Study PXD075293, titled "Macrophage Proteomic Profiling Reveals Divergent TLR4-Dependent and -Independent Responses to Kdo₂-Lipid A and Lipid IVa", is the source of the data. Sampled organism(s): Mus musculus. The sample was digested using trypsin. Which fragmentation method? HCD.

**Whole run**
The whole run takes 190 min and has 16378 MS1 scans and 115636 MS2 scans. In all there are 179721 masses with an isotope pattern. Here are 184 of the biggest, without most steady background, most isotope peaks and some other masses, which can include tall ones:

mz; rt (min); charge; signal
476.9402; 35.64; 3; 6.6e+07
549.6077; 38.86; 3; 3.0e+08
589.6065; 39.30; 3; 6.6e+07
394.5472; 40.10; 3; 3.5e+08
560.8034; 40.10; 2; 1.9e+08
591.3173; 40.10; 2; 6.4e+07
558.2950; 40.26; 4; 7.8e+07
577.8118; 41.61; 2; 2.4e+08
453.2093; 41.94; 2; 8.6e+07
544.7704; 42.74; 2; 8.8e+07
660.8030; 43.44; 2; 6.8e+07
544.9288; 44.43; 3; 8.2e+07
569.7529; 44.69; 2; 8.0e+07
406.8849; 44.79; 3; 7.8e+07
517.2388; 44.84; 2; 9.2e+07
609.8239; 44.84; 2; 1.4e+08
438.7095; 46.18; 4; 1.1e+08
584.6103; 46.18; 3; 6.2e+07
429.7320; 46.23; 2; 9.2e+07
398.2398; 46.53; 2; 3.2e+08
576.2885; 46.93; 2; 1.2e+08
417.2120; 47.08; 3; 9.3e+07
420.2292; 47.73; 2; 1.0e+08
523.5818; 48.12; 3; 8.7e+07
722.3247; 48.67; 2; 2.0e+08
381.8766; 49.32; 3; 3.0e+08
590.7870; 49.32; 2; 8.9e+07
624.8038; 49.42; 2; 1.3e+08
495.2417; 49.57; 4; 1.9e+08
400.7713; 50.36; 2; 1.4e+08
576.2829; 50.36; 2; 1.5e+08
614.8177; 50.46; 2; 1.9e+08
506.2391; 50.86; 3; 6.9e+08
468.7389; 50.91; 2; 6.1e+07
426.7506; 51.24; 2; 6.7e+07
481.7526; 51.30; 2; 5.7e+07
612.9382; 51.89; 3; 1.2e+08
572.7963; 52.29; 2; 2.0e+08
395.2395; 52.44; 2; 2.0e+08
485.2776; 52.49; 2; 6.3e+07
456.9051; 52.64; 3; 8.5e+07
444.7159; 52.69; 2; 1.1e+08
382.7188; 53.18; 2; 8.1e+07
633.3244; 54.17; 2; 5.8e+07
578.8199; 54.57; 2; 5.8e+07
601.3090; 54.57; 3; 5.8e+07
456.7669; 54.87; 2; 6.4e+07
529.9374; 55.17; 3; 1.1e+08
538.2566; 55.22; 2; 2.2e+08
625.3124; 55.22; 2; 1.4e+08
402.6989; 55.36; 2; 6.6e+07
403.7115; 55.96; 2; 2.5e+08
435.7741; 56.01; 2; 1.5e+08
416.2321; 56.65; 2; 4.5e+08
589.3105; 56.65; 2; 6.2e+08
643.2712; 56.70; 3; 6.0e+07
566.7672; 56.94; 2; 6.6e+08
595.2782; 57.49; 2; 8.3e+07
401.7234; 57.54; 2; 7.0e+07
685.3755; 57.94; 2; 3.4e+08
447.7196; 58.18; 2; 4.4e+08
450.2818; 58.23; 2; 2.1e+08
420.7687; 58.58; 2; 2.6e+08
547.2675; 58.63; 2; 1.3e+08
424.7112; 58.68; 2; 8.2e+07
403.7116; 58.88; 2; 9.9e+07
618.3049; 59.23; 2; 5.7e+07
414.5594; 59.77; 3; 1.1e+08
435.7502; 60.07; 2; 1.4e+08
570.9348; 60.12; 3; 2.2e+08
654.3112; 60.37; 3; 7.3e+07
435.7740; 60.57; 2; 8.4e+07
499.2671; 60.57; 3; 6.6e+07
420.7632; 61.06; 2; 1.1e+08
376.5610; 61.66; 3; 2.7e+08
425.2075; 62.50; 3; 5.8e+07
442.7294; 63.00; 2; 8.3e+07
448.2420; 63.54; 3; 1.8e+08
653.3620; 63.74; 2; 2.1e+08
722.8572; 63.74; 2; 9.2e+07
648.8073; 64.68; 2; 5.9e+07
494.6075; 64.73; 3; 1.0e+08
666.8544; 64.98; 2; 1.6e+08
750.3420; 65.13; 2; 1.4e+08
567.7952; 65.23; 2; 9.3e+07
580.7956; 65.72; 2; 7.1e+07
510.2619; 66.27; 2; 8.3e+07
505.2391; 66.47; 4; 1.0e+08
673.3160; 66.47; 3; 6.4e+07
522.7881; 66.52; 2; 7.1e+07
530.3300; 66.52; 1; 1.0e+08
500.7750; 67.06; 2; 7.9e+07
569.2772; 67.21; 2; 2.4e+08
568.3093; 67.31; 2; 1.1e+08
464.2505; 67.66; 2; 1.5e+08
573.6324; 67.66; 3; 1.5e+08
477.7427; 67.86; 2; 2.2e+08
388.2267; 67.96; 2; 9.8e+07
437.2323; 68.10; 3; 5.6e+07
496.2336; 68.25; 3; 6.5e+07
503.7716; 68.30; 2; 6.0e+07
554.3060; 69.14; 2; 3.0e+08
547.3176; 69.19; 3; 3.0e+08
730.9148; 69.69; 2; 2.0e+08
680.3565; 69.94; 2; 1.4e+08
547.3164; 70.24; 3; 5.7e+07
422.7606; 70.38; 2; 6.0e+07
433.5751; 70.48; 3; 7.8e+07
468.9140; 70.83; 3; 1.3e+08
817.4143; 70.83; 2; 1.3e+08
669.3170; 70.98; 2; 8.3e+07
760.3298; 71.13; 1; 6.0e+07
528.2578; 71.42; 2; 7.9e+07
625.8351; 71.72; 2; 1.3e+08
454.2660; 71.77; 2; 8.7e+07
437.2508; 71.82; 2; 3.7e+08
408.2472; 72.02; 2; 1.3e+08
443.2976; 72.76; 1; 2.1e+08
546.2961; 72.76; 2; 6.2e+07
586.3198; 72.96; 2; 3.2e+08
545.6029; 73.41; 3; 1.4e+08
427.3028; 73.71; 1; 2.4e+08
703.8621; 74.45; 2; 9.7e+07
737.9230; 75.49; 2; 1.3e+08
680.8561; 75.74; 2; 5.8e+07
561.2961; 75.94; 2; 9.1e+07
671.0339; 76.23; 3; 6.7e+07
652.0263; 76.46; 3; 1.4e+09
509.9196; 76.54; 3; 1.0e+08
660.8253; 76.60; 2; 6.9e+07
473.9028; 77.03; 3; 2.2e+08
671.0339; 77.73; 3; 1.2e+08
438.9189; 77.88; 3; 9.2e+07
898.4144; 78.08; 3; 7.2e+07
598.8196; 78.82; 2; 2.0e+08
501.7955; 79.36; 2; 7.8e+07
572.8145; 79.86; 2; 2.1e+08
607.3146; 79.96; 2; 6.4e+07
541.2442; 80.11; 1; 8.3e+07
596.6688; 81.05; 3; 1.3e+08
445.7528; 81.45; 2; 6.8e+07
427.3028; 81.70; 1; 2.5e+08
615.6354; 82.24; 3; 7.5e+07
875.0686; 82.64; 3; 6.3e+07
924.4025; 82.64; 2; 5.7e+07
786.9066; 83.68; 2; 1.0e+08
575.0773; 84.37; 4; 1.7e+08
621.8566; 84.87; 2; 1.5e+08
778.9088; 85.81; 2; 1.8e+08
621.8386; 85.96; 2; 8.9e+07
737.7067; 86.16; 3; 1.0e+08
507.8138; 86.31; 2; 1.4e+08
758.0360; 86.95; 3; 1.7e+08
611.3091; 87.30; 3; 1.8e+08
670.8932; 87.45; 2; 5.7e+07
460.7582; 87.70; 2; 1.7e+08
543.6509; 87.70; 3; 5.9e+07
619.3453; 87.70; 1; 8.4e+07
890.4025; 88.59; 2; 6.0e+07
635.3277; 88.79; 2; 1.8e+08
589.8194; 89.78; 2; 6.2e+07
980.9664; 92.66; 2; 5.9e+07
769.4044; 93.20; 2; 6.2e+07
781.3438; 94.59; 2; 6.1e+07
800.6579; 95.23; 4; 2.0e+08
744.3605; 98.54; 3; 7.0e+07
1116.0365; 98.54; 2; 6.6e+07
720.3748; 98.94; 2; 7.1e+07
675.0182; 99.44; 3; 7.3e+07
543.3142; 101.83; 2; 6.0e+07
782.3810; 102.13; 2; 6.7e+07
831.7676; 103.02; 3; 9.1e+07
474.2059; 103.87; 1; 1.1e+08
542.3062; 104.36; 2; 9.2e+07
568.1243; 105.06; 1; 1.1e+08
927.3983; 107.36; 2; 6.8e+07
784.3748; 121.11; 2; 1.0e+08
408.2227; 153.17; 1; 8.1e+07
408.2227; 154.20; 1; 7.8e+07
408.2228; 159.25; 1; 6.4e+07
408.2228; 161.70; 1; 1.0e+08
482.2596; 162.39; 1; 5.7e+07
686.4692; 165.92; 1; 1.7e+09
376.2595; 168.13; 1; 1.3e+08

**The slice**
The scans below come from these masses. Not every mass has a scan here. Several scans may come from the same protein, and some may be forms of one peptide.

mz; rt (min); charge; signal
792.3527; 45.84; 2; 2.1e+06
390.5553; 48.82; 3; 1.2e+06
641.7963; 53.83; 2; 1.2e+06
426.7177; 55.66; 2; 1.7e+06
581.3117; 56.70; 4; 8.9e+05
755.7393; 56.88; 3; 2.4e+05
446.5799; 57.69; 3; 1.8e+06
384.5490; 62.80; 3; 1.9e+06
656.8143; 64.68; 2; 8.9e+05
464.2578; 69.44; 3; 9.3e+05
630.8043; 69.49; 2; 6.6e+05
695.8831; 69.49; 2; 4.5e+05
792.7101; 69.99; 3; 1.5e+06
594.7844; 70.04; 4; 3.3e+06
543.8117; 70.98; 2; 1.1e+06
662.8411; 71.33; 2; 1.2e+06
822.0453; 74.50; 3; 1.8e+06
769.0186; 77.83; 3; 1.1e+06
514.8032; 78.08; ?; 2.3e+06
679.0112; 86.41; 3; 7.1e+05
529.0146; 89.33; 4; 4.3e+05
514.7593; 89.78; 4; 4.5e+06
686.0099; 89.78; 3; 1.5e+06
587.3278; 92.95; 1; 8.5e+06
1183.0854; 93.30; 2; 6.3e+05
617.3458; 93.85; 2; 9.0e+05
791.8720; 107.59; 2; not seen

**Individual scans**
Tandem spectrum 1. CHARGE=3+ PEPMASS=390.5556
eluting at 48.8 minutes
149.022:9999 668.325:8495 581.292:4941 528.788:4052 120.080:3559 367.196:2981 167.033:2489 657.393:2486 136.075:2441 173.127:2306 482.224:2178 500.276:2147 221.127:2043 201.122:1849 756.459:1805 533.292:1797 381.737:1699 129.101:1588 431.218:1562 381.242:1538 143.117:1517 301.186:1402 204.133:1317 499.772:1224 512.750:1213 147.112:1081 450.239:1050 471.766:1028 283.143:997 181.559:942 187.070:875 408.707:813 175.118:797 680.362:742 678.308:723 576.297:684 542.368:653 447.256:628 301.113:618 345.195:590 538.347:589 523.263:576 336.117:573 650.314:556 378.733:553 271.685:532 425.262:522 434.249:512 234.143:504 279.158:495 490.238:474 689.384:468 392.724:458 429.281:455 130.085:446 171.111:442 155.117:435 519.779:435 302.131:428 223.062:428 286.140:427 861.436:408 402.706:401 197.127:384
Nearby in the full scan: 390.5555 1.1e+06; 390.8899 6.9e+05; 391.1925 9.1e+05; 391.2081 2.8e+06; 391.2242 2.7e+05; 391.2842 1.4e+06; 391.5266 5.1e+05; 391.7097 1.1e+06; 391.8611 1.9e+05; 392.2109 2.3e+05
Assigned peaks: y1+ +K at 147.112; y3+ +GP at 301.186; y4+ +K at 429.281; y5+ +L at 542.368; y5++ at 271.685; y6+ +D at 657.393; y7+ +V at 756.459; y7++ at 378.733; y9++ +GE at 471.766; y10++ +G at 500.276; y11++ +G at 528.788; b2+ +LG at 171.111; y1-H2O+ at 129.101; y1-NH3+ at 130.085; y8-H2O++ at 434.249; y11-H2O++ at 519.779; a2+ at 143.117; internal-GEV at 286.140; internal-GGGE at 301.113
Peptide: LGGGEVDLKGPK, 99%
From: AHNAK nucleoprotein (Ahnak, E9Q616)

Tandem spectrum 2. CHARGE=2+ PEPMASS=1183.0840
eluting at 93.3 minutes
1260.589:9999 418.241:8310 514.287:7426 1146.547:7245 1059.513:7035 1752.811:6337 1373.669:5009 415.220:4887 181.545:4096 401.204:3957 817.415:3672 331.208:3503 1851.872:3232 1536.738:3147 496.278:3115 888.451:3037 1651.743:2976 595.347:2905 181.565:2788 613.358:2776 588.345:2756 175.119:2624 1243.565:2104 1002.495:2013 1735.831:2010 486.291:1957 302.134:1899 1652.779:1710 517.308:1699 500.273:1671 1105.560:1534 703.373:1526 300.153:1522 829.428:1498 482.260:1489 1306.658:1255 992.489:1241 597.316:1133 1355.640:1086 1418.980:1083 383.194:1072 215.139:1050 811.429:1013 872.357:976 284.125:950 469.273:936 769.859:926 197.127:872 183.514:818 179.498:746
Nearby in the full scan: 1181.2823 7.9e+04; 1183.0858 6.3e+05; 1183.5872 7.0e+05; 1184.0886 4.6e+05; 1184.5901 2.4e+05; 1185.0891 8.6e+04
Assigned peaks: y1+ +R at 175.119; y3+ +GV at 331.208; y4+ +S at 418.241; y5+ +V at 517.308; y6+ +A at 588.345; y7+ +D at 703.373; y8+ +N at 817.415; y9+ +A at 888.451; y10+ +N at 1002.495; y11+ +G at 1059.513; y12+ +S at 1146.547; y13+ +N at 1260.589; y14+ +L at 1373.669; y15+ +Y at 1536.738; y17+ +TD at 1752.811; y18+ +V at 1851.872; b2+ +LT at 215.139; b4+ +EA at 415.220; b5+ +V at 514.287; b6+ +V at 613.358; b8+ +TD at 829.428; b9+ +Y at 992.489; b12+ +LNS at 1306.658; y13-NH3+ at 1243.565; b2-H2O+ at 197.127; b5-H2O+ at 496.278; b6-H2O+ at 595.347; a5+ at 486.291; internal-TEA-H2O at 284.125; internal-EAV at 300.153; internal-TEA at 302.134; internal-TEAV at 401.204
Peptide: LTEAVVTDYLNSGNANDAVSGVR, 99%
From: Eukaryotic translation initiation factor 4 gamma 2 (Eif4g2, Q62448)

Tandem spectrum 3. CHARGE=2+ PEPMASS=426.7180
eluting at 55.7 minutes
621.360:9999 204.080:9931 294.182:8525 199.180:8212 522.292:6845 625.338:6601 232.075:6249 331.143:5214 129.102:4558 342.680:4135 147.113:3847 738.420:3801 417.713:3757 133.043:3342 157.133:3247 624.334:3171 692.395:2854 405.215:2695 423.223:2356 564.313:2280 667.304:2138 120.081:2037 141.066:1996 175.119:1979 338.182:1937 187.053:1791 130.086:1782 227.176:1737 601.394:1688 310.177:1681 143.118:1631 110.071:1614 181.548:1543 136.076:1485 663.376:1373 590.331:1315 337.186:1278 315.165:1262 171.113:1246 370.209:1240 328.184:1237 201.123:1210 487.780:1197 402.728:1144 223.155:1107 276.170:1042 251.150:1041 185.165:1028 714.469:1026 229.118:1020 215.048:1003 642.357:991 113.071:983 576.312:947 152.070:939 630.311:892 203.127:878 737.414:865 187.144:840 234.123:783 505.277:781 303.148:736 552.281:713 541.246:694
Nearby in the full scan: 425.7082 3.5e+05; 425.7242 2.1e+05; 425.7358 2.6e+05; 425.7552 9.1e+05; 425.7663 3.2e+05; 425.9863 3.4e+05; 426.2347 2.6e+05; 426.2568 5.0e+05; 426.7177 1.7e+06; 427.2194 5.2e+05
Assigned peaks: y1+ +K at 147.113; y2+ +F at 294.182; y3+ +E at 423.223; y4+ +V at 522.292; y5+ +V at 621.360; y6+ +A at 692.395; b2+ +C[Carbamidomethyl]A at 232.075; b3+ +V at 331.143; y1-H2O+ at 129.102; y1-NH3+ at 130.086; y2-H2O+ at 276.170; y3-H2O+ at 405.215; b5-H2O+ at 541.246; a1+ at 133.043; a2+ at 204.080; a3+ at 303.148; p-H2O++ at 417.713; internal-AV-CO at 143.118; internal-AV at 171.113; internal-VE-CO at 201.123; internal-VE at 229.118; internal-VVE-H2O at 310.177; internal-VVE at 328.184; F immonium at 120.081
Peptide: C[Carbamidomethyl]AVVEFK, 99%
From: Heterogeneous nuclear ribonucleoprotein M (Hnrnpm, Q9D0E1)

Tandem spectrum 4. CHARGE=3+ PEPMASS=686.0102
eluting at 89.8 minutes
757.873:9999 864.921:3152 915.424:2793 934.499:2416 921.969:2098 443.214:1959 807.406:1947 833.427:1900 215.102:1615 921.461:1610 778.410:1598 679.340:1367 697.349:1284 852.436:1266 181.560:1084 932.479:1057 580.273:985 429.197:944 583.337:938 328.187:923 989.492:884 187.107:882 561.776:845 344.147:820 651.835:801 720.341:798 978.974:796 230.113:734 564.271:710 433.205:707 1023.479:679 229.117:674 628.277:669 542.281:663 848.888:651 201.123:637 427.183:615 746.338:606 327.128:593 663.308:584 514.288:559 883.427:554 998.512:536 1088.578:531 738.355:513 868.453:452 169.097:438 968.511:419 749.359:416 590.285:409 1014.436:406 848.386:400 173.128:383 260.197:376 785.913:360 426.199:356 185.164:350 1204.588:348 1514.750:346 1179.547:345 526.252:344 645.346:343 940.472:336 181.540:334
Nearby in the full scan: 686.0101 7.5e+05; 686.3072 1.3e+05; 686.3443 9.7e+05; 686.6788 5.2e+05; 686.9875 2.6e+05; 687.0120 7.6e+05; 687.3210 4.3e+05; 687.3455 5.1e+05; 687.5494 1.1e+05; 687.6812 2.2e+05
Assigned peaks: y2+ +LK at 260.197; y4+ +WH at 583.337; y7+ +GPD at 852.436; y8+ +H at 989.492; y11++ +VDV at 651.835; y13+ +PD at 1514.750; y13++ at 757.873; y14++ +V at 807.406; y15++ +D at 864.921; y16++ +I at 921.461; y17++ +D at 978.974; b2+ +VD at 215.102; b3+ +I at 328.187; b4+ +D at 443.214; b5+ +V at 542.281; b11+ at 1204.588; y13-NH3++ at 749.359; a2+ at 187.107; a5+ at 514.288; internal-DI-CO at 201.123; internal-DI at 229.117; internal-DID at 344.147; internal-DVPD at 427.183; internal-DVDV at 429.197; internal-PDVDV at 526.252; internal-PDVDVH at 663.308; y16++ iso1 at 921.969
Peptide: VDIDVPDVDVHGPDWHLK, 99%
From: AHNAK nucleoprotein (Ahnak, E9Q616)

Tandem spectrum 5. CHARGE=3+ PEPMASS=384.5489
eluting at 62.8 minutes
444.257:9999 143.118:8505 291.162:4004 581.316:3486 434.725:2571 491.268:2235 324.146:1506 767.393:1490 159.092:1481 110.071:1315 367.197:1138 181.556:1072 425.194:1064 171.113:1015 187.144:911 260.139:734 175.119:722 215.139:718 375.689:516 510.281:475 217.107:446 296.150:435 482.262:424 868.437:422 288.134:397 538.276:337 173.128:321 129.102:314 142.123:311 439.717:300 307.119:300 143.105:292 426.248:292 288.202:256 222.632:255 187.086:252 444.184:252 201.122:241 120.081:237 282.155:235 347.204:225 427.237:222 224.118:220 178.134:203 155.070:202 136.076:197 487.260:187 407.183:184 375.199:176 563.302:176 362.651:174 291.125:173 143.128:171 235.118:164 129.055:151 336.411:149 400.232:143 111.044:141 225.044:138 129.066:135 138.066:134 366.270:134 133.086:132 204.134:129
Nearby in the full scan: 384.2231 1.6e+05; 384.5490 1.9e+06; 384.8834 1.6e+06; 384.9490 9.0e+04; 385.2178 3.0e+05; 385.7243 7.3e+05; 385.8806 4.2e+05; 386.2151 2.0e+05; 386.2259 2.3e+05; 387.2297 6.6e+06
Assigned peaks: y1+ +R at 175.119; y3+ +TA at 347.204; y4+ +P at 444.257; y4++ at 222.632; y5+ +H at 581.316; y5++ at 291.162; y6+ +W at 767.393; y7+ +T at 868.437; y7++ at 434.725; y8++ +I at 491.268; b2+ +GI at 171.113; y4-H2O+ at 426.248; y5-H2O+ at 563.302; y5-H2O++ at 282.155; y6-H2O++ at 375.199; y6-NH3++ at 375.689; y8-H2O++ at 482.262; a2+ at 143.118; internal-IT-CO at 187.144; internal-IT at 215.139; internal-HP at 235.118; internal-TW-CO at 260.139; internal-TW at 288.134; internal-WH-CO at 296.150; internal-WH at 324.146; internal-TWH-H2O at 407.183; internal-TWH at 425.194; internal-ITWH at 538.276; H immonium at 110.071; W immonium at 159.092
Peptide: GIITWHPTAR, 99%
From: Coronin-1B (Coro1b, Q9WUM3)

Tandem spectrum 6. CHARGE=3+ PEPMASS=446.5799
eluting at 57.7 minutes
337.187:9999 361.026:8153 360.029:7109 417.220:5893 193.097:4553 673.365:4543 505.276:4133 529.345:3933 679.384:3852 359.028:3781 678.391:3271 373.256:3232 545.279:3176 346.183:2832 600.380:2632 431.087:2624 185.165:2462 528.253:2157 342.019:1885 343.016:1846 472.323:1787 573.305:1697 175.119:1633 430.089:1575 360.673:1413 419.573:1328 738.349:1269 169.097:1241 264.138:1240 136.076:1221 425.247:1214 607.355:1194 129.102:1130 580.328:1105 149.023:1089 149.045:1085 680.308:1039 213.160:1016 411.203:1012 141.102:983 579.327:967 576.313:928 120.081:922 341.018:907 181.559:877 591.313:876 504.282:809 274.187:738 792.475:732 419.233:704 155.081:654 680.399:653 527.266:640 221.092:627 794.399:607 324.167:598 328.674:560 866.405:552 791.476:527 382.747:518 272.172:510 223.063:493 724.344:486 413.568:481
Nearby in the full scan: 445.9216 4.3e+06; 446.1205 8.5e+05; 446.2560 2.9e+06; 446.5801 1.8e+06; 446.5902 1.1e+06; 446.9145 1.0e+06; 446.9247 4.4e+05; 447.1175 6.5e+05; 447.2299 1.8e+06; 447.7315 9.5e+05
Assigned peaks: y1+ +R at 175.119; y2+ +V at 274.187; y3+ +V at 373.256; y4+ +V at 472.323; y5+ +G at 529.345; y6+ +A at 600.380; b4+ at 504.282; b5+ +S at 591.313; b6+ +M[Oxidation] at 738.349; b8+ +AG at 866.405; b5-H2O+ at 573.305; b6-H2O++ at 360.673; p-CH4SO+++ at 425.247; F immonium at 120.081
Peptide: KEVFSM[Oxidation]AGVVVR, 99%
From: Heterogeneous nuclear ribonucleoprotein M (Hnrnpm, Q9D0E1)

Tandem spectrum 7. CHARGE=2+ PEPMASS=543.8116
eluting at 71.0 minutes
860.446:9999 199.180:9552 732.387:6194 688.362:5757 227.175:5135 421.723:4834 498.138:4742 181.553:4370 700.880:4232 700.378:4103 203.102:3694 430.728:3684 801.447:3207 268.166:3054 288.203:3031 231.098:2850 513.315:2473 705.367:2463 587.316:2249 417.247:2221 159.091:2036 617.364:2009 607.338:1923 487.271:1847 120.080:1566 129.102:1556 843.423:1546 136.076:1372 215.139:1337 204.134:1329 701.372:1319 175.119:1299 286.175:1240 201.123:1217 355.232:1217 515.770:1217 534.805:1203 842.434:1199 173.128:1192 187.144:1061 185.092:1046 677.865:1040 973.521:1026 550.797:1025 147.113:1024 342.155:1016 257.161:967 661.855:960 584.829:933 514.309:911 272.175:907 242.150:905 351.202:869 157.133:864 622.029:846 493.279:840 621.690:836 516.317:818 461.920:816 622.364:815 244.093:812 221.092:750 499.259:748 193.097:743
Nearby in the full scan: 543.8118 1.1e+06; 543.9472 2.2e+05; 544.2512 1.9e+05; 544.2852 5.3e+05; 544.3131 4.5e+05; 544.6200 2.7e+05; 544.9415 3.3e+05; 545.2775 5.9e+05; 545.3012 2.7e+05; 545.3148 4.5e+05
Assigned peaks: y1+ +R at 175.119; y2+ +L at 288.203; y3+ +E at 417.247; y4+ +V at 516.317; y5+ +T at 617.364; y6+ +D at 732.387; y7+ +Q at 860.446; y7++ at 430.728; y8+ +L at 973.521; y8++ at 487.271; b2+ +LL at 227.175; b3+ +Q at 355.232; y7-H2O+ at 842.434; y7-NH3+ at 843.423; y7-H2O++ at 421.723; a2+ at 199.180; p-H2O++ at 534.805; internal-TV-CO at 173.128; internal-TV at 201.123; internal-LQ at 242.150; internal-QD at 244.093
Peptide: LLQDTVELR, 99%
From: Eukaryotic translation initiation factor 4 gamma 2 (Eif4g2, Q62448)

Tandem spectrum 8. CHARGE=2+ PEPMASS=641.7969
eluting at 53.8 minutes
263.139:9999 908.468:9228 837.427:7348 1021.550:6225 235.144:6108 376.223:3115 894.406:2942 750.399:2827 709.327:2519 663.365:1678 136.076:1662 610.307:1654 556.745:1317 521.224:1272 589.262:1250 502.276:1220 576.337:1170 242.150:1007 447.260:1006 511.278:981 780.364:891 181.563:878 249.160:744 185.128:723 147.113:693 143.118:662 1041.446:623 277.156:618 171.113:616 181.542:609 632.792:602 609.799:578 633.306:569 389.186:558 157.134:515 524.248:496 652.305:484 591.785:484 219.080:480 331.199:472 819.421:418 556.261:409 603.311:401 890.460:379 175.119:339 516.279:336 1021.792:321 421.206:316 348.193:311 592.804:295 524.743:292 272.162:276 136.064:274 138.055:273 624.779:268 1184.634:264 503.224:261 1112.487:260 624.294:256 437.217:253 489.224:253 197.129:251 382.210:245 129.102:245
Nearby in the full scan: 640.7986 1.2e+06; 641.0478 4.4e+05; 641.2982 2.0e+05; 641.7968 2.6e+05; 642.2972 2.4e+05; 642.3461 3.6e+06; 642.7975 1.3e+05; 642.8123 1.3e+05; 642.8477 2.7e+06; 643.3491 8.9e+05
Assigned peaks: y1+ +R at 175.119; y3+ +FD at 437.217; y4+ +S at 524.248; y6+ +GA at 652.305; y7+ +G at 709.327; y8+ +A at 780.364; y10+ +GG at 894.406; y11+ +M[Oxidation] at 1041.446; y11++ at 521.224; y12+ +A at 1112.487; y12++ at 556.745; b2+ +GL at 171.113; b3+ +A at 242.150; b4+ +M[Oxidation] at 389.186; b6+ +GG at 503.224; y11-CH4SO++ at 489.224; y12-CH4SO++ at 524.743; b5-CH4SO+ at 382.210; b7-H2O+ at 556.261; a2+ at 143.118; p-CH4SO++ at 609.799; p-H2O++ at 632.792
Peptide: GLAM[Oxidation]GGAGGASFDR, 99%
From: Heterogeneous nuclear ribonucleoprotein M (Hnrnpm, Q9D0E1)

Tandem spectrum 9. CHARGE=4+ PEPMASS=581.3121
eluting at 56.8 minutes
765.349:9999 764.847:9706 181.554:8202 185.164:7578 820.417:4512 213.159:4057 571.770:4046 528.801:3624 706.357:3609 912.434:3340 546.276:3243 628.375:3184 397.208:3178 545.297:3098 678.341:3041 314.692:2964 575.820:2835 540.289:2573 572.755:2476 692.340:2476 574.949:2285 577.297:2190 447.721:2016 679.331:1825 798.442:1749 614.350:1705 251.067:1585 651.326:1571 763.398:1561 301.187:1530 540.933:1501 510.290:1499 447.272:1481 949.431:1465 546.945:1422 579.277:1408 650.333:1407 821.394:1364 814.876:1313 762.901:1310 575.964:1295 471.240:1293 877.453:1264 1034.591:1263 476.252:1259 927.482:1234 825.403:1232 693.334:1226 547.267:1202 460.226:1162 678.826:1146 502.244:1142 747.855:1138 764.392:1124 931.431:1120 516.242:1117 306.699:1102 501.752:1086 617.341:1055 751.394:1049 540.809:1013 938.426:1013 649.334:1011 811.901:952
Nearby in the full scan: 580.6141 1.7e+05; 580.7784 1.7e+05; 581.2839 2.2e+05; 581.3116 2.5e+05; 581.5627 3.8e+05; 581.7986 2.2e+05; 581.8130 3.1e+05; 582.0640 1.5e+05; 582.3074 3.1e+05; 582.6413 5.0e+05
Assigned peaks: y2+ +PK[Carbamidomethyl] at 301.187; y7++ at 447.272; y10++ +AGE at 575.820; y11++ +M[Oxidation] at 649.334; y12++ +N at 706.357; y12+++ at 471.240; y13++ +I at 762.901; y14++ +D at 820.417; y16++ +TL at 927.482; b2+ +VL at 213.159; b8+ at 798.442; y11-CH4SO++ at 617.341; y14-NH3++ at 811.901; a2+ at 185.164; y13++ iso1 at 763.398
Peptide: VLAGQTLDINM[Oxidation]AGEPKPNRPK[Carbamidomethyl], 20%; VLAGQTLDINM[Oxidation]AGEPK[Carbamidomethyl]PNRPK, 15%
From: RNA-binding protein Raly (Raly, Q64012), if the peptide is right

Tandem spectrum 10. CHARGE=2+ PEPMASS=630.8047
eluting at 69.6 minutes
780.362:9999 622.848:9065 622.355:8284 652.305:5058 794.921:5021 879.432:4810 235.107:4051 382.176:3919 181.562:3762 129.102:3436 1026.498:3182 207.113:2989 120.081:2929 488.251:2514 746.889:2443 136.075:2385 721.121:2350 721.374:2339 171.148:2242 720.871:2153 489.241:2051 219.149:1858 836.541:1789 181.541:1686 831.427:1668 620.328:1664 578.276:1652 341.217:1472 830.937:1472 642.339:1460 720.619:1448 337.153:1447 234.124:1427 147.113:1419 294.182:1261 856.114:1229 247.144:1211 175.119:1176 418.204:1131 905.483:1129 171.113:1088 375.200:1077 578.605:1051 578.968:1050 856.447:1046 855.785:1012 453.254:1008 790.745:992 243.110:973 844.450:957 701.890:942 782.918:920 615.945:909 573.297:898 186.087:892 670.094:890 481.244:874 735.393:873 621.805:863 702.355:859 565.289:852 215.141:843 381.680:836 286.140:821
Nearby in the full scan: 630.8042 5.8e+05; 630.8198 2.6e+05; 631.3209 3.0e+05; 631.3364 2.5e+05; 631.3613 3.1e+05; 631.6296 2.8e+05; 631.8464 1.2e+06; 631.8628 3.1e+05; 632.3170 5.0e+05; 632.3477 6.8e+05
Assigned peaks: y1+ +R at 175.119; y3+ +NE at 418.204; y4+ +A at 489.241; y5+ +Y at 652.305; y6+ +Q at 780.362; y7+ +V at 879.432; y8+ +F at 1026.498; b2+ +YA at 235.107; b3+ +F at 382.176; b4+ +V at 481.244; y6-H2O++ at 381.680; a2+ at 207.113; internal-FVQ at 375.200; F immonium at 120.081; Y immonium at 136.075
Peptide: YAFVQYANER, 99%
From: RNA-binding protein Raly (Raly, Q64012)

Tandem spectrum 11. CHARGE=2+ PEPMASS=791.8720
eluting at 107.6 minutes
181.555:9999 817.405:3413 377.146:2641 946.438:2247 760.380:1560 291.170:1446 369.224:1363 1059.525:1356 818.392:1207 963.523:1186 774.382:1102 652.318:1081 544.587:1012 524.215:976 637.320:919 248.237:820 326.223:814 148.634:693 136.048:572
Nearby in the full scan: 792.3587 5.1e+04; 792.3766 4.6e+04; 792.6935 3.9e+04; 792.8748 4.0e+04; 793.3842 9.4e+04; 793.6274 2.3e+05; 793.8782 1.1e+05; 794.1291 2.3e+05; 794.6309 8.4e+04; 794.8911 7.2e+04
Assigned peaks: y3+ +PPR at 369.224; y6+ +PFM[Oxidation] at 760.380; y7+ +G at 817.405; y8+ +E at 946.438; y9+ +L at 1059.525; b3+ +NDF at 377.146; b4+ +F at 524.215
Peptide: NDFFLEGPFM[Oxidation]PPR, 99%
From: a variant or close relative of Eukaryotic translation initiation factor 4 gamma 2 (Eif4g2, Q62448)

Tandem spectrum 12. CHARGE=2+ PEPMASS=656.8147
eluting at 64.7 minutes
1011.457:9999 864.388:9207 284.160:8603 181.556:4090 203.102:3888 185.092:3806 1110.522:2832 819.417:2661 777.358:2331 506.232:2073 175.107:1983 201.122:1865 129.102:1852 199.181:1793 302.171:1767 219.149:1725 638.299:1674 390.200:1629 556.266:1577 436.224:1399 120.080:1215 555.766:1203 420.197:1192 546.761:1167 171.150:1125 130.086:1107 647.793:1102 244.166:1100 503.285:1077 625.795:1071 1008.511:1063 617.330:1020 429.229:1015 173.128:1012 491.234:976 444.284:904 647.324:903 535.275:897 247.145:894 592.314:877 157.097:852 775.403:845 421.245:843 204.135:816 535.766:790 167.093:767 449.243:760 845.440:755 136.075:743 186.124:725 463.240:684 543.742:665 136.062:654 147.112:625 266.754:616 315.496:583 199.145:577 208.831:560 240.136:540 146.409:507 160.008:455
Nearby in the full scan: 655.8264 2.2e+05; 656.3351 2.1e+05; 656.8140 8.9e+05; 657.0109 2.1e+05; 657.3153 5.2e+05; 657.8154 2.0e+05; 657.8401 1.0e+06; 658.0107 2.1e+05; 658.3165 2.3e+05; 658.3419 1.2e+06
Assigned peaks: y1+ +K at 147.112; y3+ +GE[Carbamidomethyl] at 390.200; y4+ +L at 503.285; y5+ +N at 617.330; y6+ +C[Carbamidomethyl] at 777.358; y7+ +S at 864.388; y8+ +F at 1011.457; y8++ at 506.232; y9+ +V at 1110.522; y9++ at 555.766; b2+ +TT at 203.102; b3+ +V at 302.171; b4+ +F at 449.243; y1-H2O+ at 129.102; y1-NH3+ at 130.086; y9-H2O++ at 546.761; b2-H2O+ at 185.092; b3-H2O+ at 284.160; a2+ at 175.107; a4+ at 421.245; internal-TV-CO at 173.128; internal-TV at 201.122; internal-VF-CO at 219.149; internal-VF at 247.145; F immonium at 120.080; y9++ iso1 at 556.266
Peptide: TTVFSC[Carbamidomethyl]NLGE[Carbamidomethyl]K, 70%
From: Fatty acid-binding protein 5 (Fabp5, Q05816), if the peptide is right

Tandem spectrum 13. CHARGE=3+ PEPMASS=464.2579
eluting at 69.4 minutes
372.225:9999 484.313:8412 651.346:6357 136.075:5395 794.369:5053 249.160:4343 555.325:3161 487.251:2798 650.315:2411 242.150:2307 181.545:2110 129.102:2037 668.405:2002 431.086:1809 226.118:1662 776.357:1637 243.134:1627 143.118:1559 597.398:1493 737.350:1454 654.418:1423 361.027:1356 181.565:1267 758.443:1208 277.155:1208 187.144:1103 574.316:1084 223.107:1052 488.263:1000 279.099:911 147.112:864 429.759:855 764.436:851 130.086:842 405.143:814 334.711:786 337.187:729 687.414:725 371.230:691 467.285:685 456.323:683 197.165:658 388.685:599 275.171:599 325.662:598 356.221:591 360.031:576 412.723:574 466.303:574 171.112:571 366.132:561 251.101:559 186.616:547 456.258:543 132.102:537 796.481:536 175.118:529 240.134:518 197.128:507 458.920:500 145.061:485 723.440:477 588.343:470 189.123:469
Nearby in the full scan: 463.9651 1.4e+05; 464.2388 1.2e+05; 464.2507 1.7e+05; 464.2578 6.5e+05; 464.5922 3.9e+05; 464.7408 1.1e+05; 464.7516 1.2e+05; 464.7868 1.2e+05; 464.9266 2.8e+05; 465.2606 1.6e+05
Assigned peaks: y1+ +K at 147.112; y2+ +Q at 275.171; y3+ +P at 372.225; y3++ at 186.616; y4+ +D at 487.251; y5+ +Y at 650.315; y5++ at 325.662; y6+ +S at 737.350; y7+ +G at 794.369; b3+ +KIE at 371.230; b4+ +L at 484.313; b5+ +L at 597.398; b6+ +G at 654.418; y1-H2O+ at 129.102; y1-NH3+ at 130.086; y7-H2O+ at 776.357; y7-H2O++ at 388.685; b4-H2O+ at 466.303; b4-NH3+ at 467.285; b7-H2O+ at 723.440; internal-LG-CO at 143.118; internal-GS at 145.061; internal-LG at 171.112; internal-SY-CO at 223.107; internal-PQ at 226.118; internal-IE at 243.134; internal-SY at 251.101; internal-YD at 279.099; internal-IEL at 356.221; internal-SYD at 366.132; Y immonium at 136.075
Peptide: KIELLGSYDPQK, 99%
From: Low molecular weight phosphotyrosine protein phosphatase (Acp1, Q9D358)

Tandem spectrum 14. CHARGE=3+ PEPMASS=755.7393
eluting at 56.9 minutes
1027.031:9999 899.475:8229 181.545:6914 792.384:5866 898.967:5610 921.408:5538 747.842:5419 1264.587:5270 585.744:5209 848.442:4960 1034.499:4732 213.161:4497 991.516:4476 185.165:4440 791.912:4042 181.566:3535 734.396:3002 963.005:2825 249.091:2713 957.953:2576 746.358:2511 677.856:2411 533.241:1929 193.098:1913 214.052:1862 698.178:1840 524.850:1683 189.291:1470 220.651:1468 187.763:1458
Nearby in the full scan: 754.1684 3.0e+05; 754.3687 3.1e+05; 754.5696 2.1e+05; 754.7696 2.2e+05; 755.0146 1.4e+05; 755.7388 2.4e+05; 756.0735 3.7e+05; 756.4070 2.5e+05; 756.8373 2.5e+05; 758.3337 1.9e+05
Assigned peaks: y12++ at 677.856; y13++ +I at 734.396; y14++ +D at 791.912; y15++ +L at 848.442; y16++ +T at 898.967; y17++ +Q at 963.005; y18++ +G at 991.516; y19++ +A at 1027.031; b2+ +VL at 213.161; a2+ at 185.165; y16++ iso1 at 899.475
Peptide: VLAGQTLDINM[Oxidation]AGEPKPNRPK, 90%
From: RNA-binding protein Raly (Raly, Q64012)

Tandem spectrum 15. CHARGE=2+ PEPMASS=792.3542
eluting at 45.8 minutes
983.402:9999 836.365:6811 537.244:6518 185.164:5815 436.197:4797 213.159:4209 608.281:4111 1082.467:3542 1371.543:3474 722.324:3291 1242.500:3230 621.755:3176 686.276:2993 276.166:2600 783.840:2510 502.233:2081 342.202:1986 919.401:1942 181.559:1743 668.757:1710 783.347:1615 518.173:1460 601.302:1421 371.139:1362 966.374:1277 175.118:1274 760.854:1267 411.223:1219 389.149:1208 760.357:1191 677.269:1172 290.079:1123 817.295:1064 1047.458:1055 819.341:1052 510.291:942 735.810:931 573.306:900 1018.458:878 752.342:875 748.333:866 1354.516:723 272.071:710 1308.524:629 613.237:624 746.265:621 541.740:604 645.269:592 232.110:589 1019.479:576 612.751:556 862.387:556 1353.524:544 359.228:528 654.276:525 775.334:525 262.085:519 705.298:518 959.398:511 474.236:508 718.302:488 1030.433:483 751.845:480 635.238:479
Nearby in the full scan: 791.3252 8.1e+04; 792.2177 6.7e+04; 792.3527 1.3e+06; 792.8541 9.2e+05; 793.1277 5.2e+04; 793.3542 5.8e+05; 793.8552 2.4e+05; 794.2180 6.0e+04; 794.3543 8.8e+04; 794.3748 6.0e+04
Assigned peaks: y1+ +R at 175.118; y2+ +T at 276.166; y3+ +C[Carbamidomethyl] at 436.197; y4+ +T at 537.244; y5+ +A at 608.281; y6+ +N at 722.324; y7+ +N at 836.365; y8+ +M[Oxidation] at 983.402; y9+ +V at 1082.467; y9++ at 541.740; y10+ +C[Carbamidomethyl] at 1242.500; y10++ at 621.755; y11+ +E at 1371.543; y11++ at 686.276; y12++ +V at 735.810; b2+ +IV at 213.159; b3+ +E at 342.202; b4+ +C[Carbamidomethyl] at 502.233; b5+ +V at 601.302; b6+ +M[Oxidation] at 748.333; b9+ +NNA at 1047.458; y6-NH3+ at 705.298; y7-NH3+ at 819.341; y8-CH4SO+ at 919.401; y8-NH3+ at 966.374; y10-H2O++ at 612.751; y10-NH3++ at 613.237; y11-H2O+ at 1353.524; y11-NH3+ at 1354.516; y11-CH4SO++ at 654.276; y11-H2O++ at 677.269; b8-NH3+ at 959.398; b9-NH3+ at 1030.433; a2+ at 185.164; a4+ at 474.236; a5+ at 573.306; p-CH4SO++ at 760.357; p-H2O++ at 783.347; p-NH3++ at 783.840; internal-M[Oxidation]N at 262.085; internal-EC[Carbamidomethyl]-H2O at 272.071; internal-EC[Carbamidomethyl] at 290.079; internal-VEC[Carbamidomethyl]-H2O at 371.139; internal-VEC[Carbamidomethyl] at 389.149; p-CH4SO++ iso1 at 760.854
Peptide: IVEC[Carbamidomethyl]VM[Oxidation]NNATC[Carbamidomethyl]TR, 99%
From: Fatty acid-binding protein 5 (Fabp5, Q05816)

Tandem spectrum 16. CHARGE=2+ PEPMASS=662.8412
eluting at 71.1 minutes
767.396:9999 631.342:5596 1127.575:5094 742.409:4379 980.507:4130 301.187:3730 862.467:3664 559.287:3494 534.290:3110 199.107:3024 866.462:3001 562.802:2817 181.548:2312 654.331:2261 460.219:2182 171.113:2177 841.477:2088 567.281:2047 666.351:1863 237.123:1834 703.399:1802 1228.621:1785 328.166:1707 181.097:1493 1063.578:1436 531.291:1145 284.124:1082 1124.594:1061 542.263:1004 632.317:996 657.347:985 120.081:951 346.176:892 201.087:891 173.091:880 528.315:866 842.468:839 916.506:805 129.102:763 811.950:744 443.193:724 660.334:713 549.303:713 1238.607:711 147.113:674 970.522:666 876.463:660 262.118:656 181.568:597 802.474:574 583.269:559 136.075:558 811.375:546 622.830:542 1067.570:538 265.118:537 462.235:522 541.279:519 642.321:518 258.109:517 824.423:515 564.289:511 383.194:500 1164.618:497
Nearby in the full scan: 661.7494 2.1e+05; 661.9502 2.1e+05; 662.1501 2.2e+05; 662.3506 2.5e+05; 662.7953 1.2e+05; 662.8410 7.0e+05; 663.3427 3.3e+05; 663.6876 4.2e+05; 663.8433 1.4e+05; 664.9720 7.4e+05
Assigned peaks: no assignments
Peptide: unknown

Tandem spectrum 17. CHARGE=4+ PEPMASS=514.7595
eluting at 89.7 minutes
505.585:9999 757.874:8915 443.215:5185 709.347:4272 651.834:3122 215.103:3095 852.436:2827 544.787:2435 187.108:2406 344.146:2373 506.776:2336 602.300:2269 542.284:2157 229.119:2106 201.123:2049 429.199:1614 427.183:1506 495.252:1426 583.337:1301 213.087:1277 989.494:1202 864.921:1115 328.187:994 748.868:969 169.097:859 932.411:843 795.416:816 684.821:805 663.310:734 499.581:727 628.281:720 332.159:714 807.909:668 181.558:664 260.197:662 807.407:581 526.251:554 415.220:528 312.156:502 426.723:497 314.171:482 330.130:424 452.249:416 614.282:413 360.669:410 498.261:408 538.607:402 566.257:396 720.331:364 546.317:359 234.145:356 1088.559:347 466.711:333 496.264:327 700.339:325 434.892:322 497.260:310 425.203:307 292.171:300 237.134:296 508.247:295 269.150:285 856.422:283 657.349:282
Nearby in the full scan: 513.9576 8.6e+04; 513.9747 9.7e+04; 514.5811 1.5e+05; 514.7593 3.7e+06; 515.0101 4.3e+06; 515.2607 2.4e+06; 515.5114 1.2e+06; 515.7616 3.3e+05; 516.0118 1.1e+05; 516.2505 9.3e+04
The same neutral mass as scan 4, in a different charge state and at about the same time. Shared peaks include that scan's y2+, y4+, y7+, y8+, y11++, y13++, y14++ and y15++.
Assigned peaks: y2+ +LK at 260.197; y4+ +WH at 583.337; y4++ at 292.171; y6+ +PD at 795.416; y7+ +G at 852.436; y7++ at 426.723; y8+ +H at 989.494; y8++ at 495.252; y9+ +V at 1088.559; y9++ at 544.787; y10++ +D at 602.300; y11++ +V at 651.834; y11+++ at 434.892; y12++ +D at 709.347; y13++ +P at 757.874; y13+++ at 505.585; y14++ +V at 807.407; y14+++ at 538.607; y15++ +D at 864.921; b2+ +VD at 215.103; b3+ +I at 328.187; b4+ +D at 443.215; b5+ +V at 542.284; y12-H2O++ at 700.339; y13-H2O++ at 748.868; b4-H2O+ at 425.203; a2+ at 187.108; a4+ at 415.220; internal-DI-CO at 201.123; internal-PD at 213.087; internal-DI at 229.119; internal-VH at 237.134; internal-DVP at 312.156; internal-VDV at 314.171; internal-DVD at 330.130; internal-DID at 344.146; internal-DVPD at 427.183; internal-DVDV at 429.199; internal-PDVDV at 526.251; internal-PDVDVH at 663.310; y14++ iso1 at 807.909
Peptide: VDIDVPDVDVHGPDWHLK, 99%
From: AHNAK nucleoprotein (Ahnak, E9Q616)

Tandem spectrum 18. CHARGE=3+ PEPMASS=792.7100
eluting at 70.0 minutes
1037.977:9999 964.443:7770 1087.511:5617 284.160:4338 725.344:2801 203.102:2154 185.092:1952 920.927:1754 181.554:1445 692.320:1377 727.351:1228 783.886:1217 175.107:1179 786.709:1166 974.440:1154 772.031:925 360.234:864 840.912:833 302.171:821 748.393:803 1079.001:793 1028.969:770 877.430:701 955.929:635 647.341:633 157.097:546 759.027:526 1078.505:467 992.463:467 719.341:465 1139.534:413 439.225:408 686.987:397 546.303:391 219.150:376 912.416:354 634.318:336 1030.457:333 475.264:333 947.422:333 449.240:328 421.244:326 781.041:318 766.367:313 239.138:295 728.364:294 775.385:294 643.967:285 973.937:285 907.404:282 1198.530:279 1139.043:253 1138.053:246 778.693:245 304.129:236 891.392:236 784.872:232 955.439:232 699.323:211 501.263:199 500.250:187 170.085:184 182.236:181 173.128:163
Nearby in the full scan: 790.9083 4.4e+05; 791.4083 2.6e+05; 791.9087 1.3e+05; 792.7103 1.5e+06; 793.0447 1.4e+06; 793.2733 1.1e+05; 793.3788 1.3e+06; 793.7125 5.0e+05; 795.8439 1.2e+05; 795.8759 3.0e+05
Assigned peaks: y3+ +GRK at 360.234; y4+ +D at 475.264; y5+ +A at 546.303; y6+ +T at 647.341; y7+ +T at 748.393; y8+ +E at 877.430; y8++ at 439.225; y9+ +D at 992.463; y10+ +F at 1139.534; y11++ +K at 634.318; y13++ +GE at 727.351; y14++ +L at 783.886; y15++ +N at 840.912; y16++ +C[Carbamidomethyl] at 920.927; y17++ +S at 964.443; y18++ +F at 1037.977; y18+++ at 692.320; y19++ +V at 1087.511; y19+++ at 725.344; y20+++ +T at 759.027; b2+ +TT at 203.102; b3+ +V at 302.171; b4+ +F at 449.240; y9-H2O+ at 974.440; y14-NH3++ at 775.385; y16-NH3++ at 912.416; y17-H2O++ at 955.439; y17-NH3++ at 955.929; y18-H2O++ at 1028.969; y19-H2O++ at 1078.505; y19-NH3++ at 1079.001; b2-H2O+ at 185.092; b3-H2O+ at 284.160; b16-NH3++ at 907.404; a2+ at 175.107; a4+ at 421.244; p-H2O+++ at 786.709
Peptide: TTVFSC[Carbamidomethyl]NLGEKFDETTADGRK, 99%
From: Fatty acid-binding protein 5 (Fabp5, Q05816)

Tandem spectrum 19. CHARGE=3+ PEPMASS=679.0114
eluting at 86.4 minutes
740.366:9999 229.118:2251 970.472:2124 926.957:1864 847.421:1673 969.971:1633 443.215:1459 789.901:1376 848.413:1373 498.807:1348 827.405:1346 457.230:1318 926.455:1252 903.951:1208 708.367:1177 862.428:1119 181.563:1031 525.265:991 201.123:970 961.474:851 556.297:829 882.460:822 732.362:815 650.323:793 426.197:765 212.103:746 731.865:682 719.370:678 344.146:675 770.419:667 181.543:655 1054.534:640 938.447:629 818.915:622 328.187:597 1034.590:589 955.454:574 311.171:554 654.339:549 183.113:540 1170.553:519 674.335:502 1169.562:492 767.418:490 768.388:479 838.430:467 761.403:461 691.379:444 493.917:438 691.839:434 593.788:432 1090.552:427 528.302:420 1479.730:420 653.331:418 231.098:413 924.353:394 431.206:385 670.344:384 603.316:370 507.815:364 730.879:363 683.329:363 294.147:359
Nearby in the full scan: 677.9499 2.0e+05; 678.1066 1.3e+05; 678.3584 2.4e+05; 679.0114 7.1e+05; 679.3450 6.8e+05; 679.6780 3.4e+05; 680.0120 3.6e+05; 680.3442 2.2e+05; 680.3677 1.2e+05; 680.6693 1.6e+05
Assigned peaks: y2+ +M[Oxidation]K at 294.147; y3+ +H at 431.206; y7+ at 827.405; y8+ +Q at 955.454; y9+ +V at 1054.534; y10+ +D at 1169.562; y12++ +NV at 691.839; y13+ +P at 1479.730; y13++ at 740.366; y14++ +V at 789.901; y15++ +D at 847.421; y16++ +I at 903.951; y17++ +D at 961.474; b2+ +LD at 229.118; b4+ +ID at 457.230; b5+ +V at 556.297; y8-NH3+ at 938.447; y12-NH3++ at 683.329; y13-CH4SO++ at 708.367; b16-H2O++ at 862.428; a2+ at 201.123; a5+ at 528.302; internal-PN at 212.103; internal-VPN at 311.171; internal-IDV at 328.187; internal-DID at 344.146; internal-DVPN at 426.197; internal-DIDV at 443.215; internal-PNVDV at 525.265
Peptide: LDIDVPNVDVQGPELHM[Oxidation]K, 99%
From: AHNAK nucleoprotein (Ahnak, E9Q616)

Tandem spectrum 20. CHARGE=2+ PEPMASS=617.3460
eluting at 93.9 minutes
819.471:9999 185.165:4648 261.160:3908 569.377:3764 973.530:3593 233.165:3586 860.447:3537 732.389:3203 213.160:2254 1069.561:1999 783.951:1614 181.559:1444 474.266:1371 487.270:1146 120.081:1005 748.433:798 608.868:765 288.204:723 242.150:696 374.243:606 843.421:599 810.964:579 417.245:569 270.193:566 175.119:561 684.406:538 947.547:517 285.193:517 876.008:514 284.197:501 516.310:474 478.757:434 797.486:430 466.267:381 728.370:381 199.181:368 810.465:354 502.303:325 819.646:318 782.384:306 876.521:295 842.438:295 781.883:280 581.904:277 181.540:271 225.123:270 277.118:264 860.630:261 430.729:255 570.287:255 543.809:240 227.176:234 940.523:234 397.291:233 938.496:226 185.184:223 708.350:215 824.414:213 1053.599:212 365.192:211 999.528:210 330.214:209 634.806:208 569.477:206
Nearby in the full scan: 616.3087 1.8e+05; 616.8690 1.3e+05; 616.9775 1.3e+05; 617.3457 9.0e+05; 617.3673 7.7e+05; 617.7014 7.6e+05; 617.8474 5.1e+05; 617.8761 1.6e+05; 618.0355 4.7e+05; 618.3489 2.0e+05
Compared with scan 7, the neutral mass is about 147.07 Da heavier. Recurring here: scan 7's y2+, y3+, y4+, y6+, y7+, y7++, y8+ and y8++. Shifted by that mass: that scan's b2+ to 374.243 (b3+ here), b3+ to 502.303 (b4+ here).
Assigned peaks: y1+ +R at 175.119; y2+ +L at 288.204; y3+ +E at 417.245; y4+ +V at 516.310; y6+ +DT at 732.389; y7+ +Q at 860.447; y7++ at 430.729; y8+ +L at 973.530; y8++ at 487.270; y9++ +L at 543.809; b2+ +FL at 261.160; b3+ +L at 374.243; b4+ +Q at 502.303; y2-H2O+ at 270.193; y7-H2O+ at 842.438; y7-NH3+ at 843.421; y8-NH3++ at 478.757; a2+ at 233.165; F immonium at 120.081
Peptide: FLLQDTVELR, 99%
From: Eukaryotic translation initiation factor 4 gamma 2 (Eif4g2, Q62448)
Apparently also in the isolation window: VIAATNRVDILDPALLR, 3+, precursor 617.37. Ions: b2+ at 213.160; b3+ at 284.197; y5+ at 569.377; y6+ at 684.406; y7+ at 797.486; b9+ at 940.523; b10+ at 1053.599

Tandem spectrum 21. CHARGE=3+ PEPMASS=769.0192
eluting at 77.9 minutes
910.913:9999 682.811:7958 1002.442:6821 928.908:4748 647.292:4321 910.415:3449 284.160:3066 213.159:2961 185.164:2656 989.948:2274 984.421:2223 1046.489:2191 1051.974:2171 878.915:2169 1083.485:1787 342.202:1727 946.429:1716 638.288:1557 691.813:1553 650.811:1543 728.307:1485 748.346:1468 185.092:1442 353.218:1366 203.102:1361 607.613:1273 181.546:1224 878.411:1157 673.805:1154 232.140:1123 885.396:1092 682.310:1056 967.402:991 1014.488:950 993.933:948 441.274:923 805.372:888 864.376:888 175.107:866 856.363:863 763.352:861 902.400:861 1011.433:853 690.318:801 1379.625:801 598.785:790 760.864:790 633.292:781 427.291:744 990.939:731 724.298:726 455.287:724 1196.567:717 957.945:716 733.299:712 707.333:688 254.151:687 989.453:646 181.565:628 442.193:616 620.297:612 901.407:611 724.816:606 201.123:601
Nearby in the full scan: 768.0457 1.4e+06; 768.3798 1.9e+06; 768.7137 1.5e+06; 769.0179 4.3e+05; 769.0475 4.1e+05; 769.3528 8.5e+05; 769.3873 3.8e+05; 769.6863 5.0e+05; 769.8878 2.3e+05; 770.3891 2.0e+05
Compared with scan 18, this peptide measures about 71.07 Da lighter. The peaks in common include scan 18's b2+. Moved by the same mass, divided by the ion's charge: scan 18's y11++ to 598.785 (y10++ here), y13++ to 691.813 (y12++ here), y14++ to 748.346 (y13++ here), y15++ to 805.372 (y14++ here), y16++ to 885.396 (y15++ here).
Assigned peaks: y2+ +GR at 232.140; y6+ at 620.297; y8+ +DE at 864.376; y9+ +F at 1011.433; y10+ +K[Carbamidomethyl] at 1196.567; y10++ at 598.785; y12++ +GE at 691.813; y13++ +L at 748.346; y14++ +N at 805.372; y15++ +C[Carbamidomethyl] at 885.396; y16++ +S at 928.908; y17++ +F at 1002.442; y18++ +V at 1051.974; b2+ +TT at 203.102; y12-H2O++ at 682.811; y17-NH3++ at 993.933; b2-H2O+ at 185.092; b3-H2O+ at 284.160; a2+ at 175.107; p-NH3+++ at 763.352
Peptide: TTVFSC[Carbamidomethyl]NLGEK[Carbamidomethyl]FDETTADGR, 85%
From: Fatty acid-binding protein 5 (Fabp5, Q05816)

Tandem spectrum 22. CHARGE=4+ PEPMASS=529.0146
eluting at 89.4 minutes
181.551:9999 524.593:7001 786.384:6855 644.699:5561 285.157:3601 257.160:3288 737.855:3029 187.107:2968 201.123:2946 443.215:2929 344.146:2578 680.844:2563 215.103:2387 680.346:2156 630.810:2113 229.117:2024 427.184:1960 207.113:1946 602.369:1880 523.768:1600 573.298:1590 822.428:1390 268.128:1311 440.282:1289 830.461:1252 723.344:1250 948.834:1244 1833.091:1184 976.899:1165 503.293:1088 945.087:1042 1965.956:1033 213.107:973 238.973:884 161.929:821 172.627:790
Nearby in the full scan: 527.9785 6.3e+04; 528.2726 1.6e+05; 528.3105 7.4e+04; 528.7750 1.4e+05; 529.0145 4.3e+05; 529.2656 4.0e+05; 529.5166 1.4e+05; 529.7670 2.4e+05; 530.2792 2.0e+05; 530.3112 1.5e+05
Assigned peaks: y8++ at 523.768; y9++ +V at 573.298; y10++ +D at 630.810; y11++ +V at 680.346; y12++ +D at 737.855; y13++ +P at 786.384; y13+++ at 524.593; b2+ +VD at 215.103; b4+ +ID at 443.215; a2+ at 187.107; internal-DID at 344.146; internal-DVPD at 427.184; y11++ iso1 at 680.844
Peptide: VDIDVPDVDVH[Carbamidomethyl]GPDWHLK, 15%; VDIDVPDVDVHGPDWH[Carbamidomethyl]LK, 15%; VDIDVPDVDVHGPD[Carbamidomethyl]WHLK, 5%
From: AHNAK nucleoprotein (Ahnak, E9Q616), if the peptide is right

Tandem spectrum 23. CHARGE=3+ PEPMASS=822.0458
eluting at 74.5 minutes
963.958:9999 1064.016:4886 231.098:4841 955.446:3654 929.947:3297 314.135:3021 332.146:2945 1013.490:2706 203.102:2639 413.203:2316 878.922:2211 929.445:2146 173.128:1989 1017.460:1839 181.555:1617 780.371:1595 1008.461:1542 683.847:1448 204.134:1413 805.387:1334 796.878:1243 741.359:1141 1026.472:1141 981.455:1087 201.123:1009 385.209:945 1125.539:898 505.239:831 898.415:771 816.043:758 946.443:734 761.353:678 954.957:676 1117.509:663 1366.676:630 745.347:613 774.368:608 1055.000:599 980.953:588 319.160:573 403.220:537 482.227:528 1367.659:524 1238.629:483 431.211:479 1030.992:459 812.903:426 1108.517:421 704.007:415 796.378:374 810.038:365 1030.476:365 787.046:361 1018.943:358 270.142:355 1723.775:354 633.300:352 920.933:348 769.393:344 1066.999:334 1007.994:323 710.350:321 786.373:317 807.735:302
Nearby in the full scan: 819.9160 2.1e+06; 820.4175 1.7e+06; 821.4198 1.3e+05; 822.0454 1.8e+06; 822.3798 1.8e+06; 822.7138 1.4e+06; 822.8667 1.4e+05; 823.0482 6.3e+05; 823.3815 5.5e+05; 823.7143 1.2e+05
Assigned peaks: no assignments
Peptide: unidentified

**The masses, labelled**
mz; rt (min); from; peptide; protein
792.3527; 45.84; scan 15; IVEC[Carbamidomethyl]VM[Oxidation]NNATC[Carbamidomethyl]TR; Fabp5
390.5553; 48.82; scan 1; LGGGEVDLKGPK; Ahnak
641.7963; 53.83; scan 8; GLAM[Oxidation]GGAGGASFDR; Hnrnpm
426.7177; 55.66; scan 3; C[Carbamidomethyl]AVVEFK; Hnrnpm
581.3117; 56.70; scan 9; VLAGQTLDINM[Oxidation]AGEPKPNRPK[Carbamidomethyl] (only a guess); Raly, if the peptide is right
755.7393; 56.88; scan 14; VLAGQTLDINM[Oxidation]AGEPKPNRPK; Raly
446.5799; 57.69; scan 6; KEVFSM[Oxidation]AGVVVR; Hnrnpm
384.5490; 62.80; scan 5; GIITWHPTAR; Coro1b
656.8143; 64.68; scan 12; TTVFSC[Carbamidomethyl]NLGE[Carbamidomethyl]K (uncertain); Fabp5, if the peptide is right
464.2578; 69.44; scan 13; KIELLGSYDPQK; Acp1
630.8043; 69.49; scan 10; YAFVQYANER; Raly
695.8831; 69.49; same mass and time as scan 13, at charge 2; KIELLGSYDPQK; Acp1
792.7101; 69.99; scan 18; TTVFSC[Carbamidomethyl]NLGEKFDETTADGRK; Fabp5
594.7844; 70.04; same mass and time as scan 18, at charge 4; TTVFSC[Carbamidomethyl]NLGEKFDETTADGRK; Fabp5
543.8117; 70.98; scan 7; LLQDTVELR; Eif4g2
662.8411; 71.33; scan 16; unknown; -
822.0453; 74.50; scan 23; unknown; -
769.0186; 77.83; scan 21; TTVFSC[Carbamidomethyl]NLGEK[Carbamidomethyl]FDETTADGR; Fabp5
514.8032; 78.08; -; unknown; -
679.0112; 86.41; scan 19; LDIDVPNVDVQGPELHM[Oxidation]K; Ahnak
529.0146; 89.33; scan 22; VDIDVPDVDVH[Carbamidomethyl]GPDWHLK (only a guess); Ahnak, if the peptide is right
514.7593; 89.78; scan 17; VDIDVPDVDVHGPDWHLK; Ahnak
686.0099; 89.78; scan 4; VDIDVPDVDVHGPDWHLK; Ahnak
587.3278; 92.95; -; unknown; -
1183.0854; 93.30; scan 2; LTEAVVTDYLNSGNANDAVSGVR; Eif4g2
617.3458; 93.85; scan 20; FLLQDTVELR; Eif4g2
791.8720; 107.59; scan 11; NDFFLEGPFM[Oxidation]PPR; a variant or close relative of Eif4g2

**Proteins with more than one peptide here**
- Scans 1, 4, 17 and 19: 3 peptides of AHNAK nucleoprotein (Ahnak, E9Q616). These scans cover residues 858-875, 2606-2623 and 4715-4726 of its 5656 residues. Scan 22 may belong here too.
- Scans 2, 7, 11 and 20: 4 peptides of Eukaryotic translation initiation factor 4 gamma 2 (Eif4g2, Q62448) or of its close relatives.
- Scans 3, 6 and 8: 3 peptides of Heterogeneous nuclear ribonucleoprotein M (Hnrnpm, Q9D0E1). These scans cover residues 113-119, 220-231 and 607-620 of its 729 residues.
- Scans 10 and 14: 2 peptides of RNA-binding protein Raly (Raly, Q64012). These scans cover residues 57-66 and 79-99 of its 312 residues. Scan 9 may belong here too.
- Scans 15, 18 and 21: 3 peptides of Fatty acid-binding protein 5 (Fabp5, Q05816). These scans cover residues 62-82 and 117-129 of its 135 residues. Scan 12 may belong here too.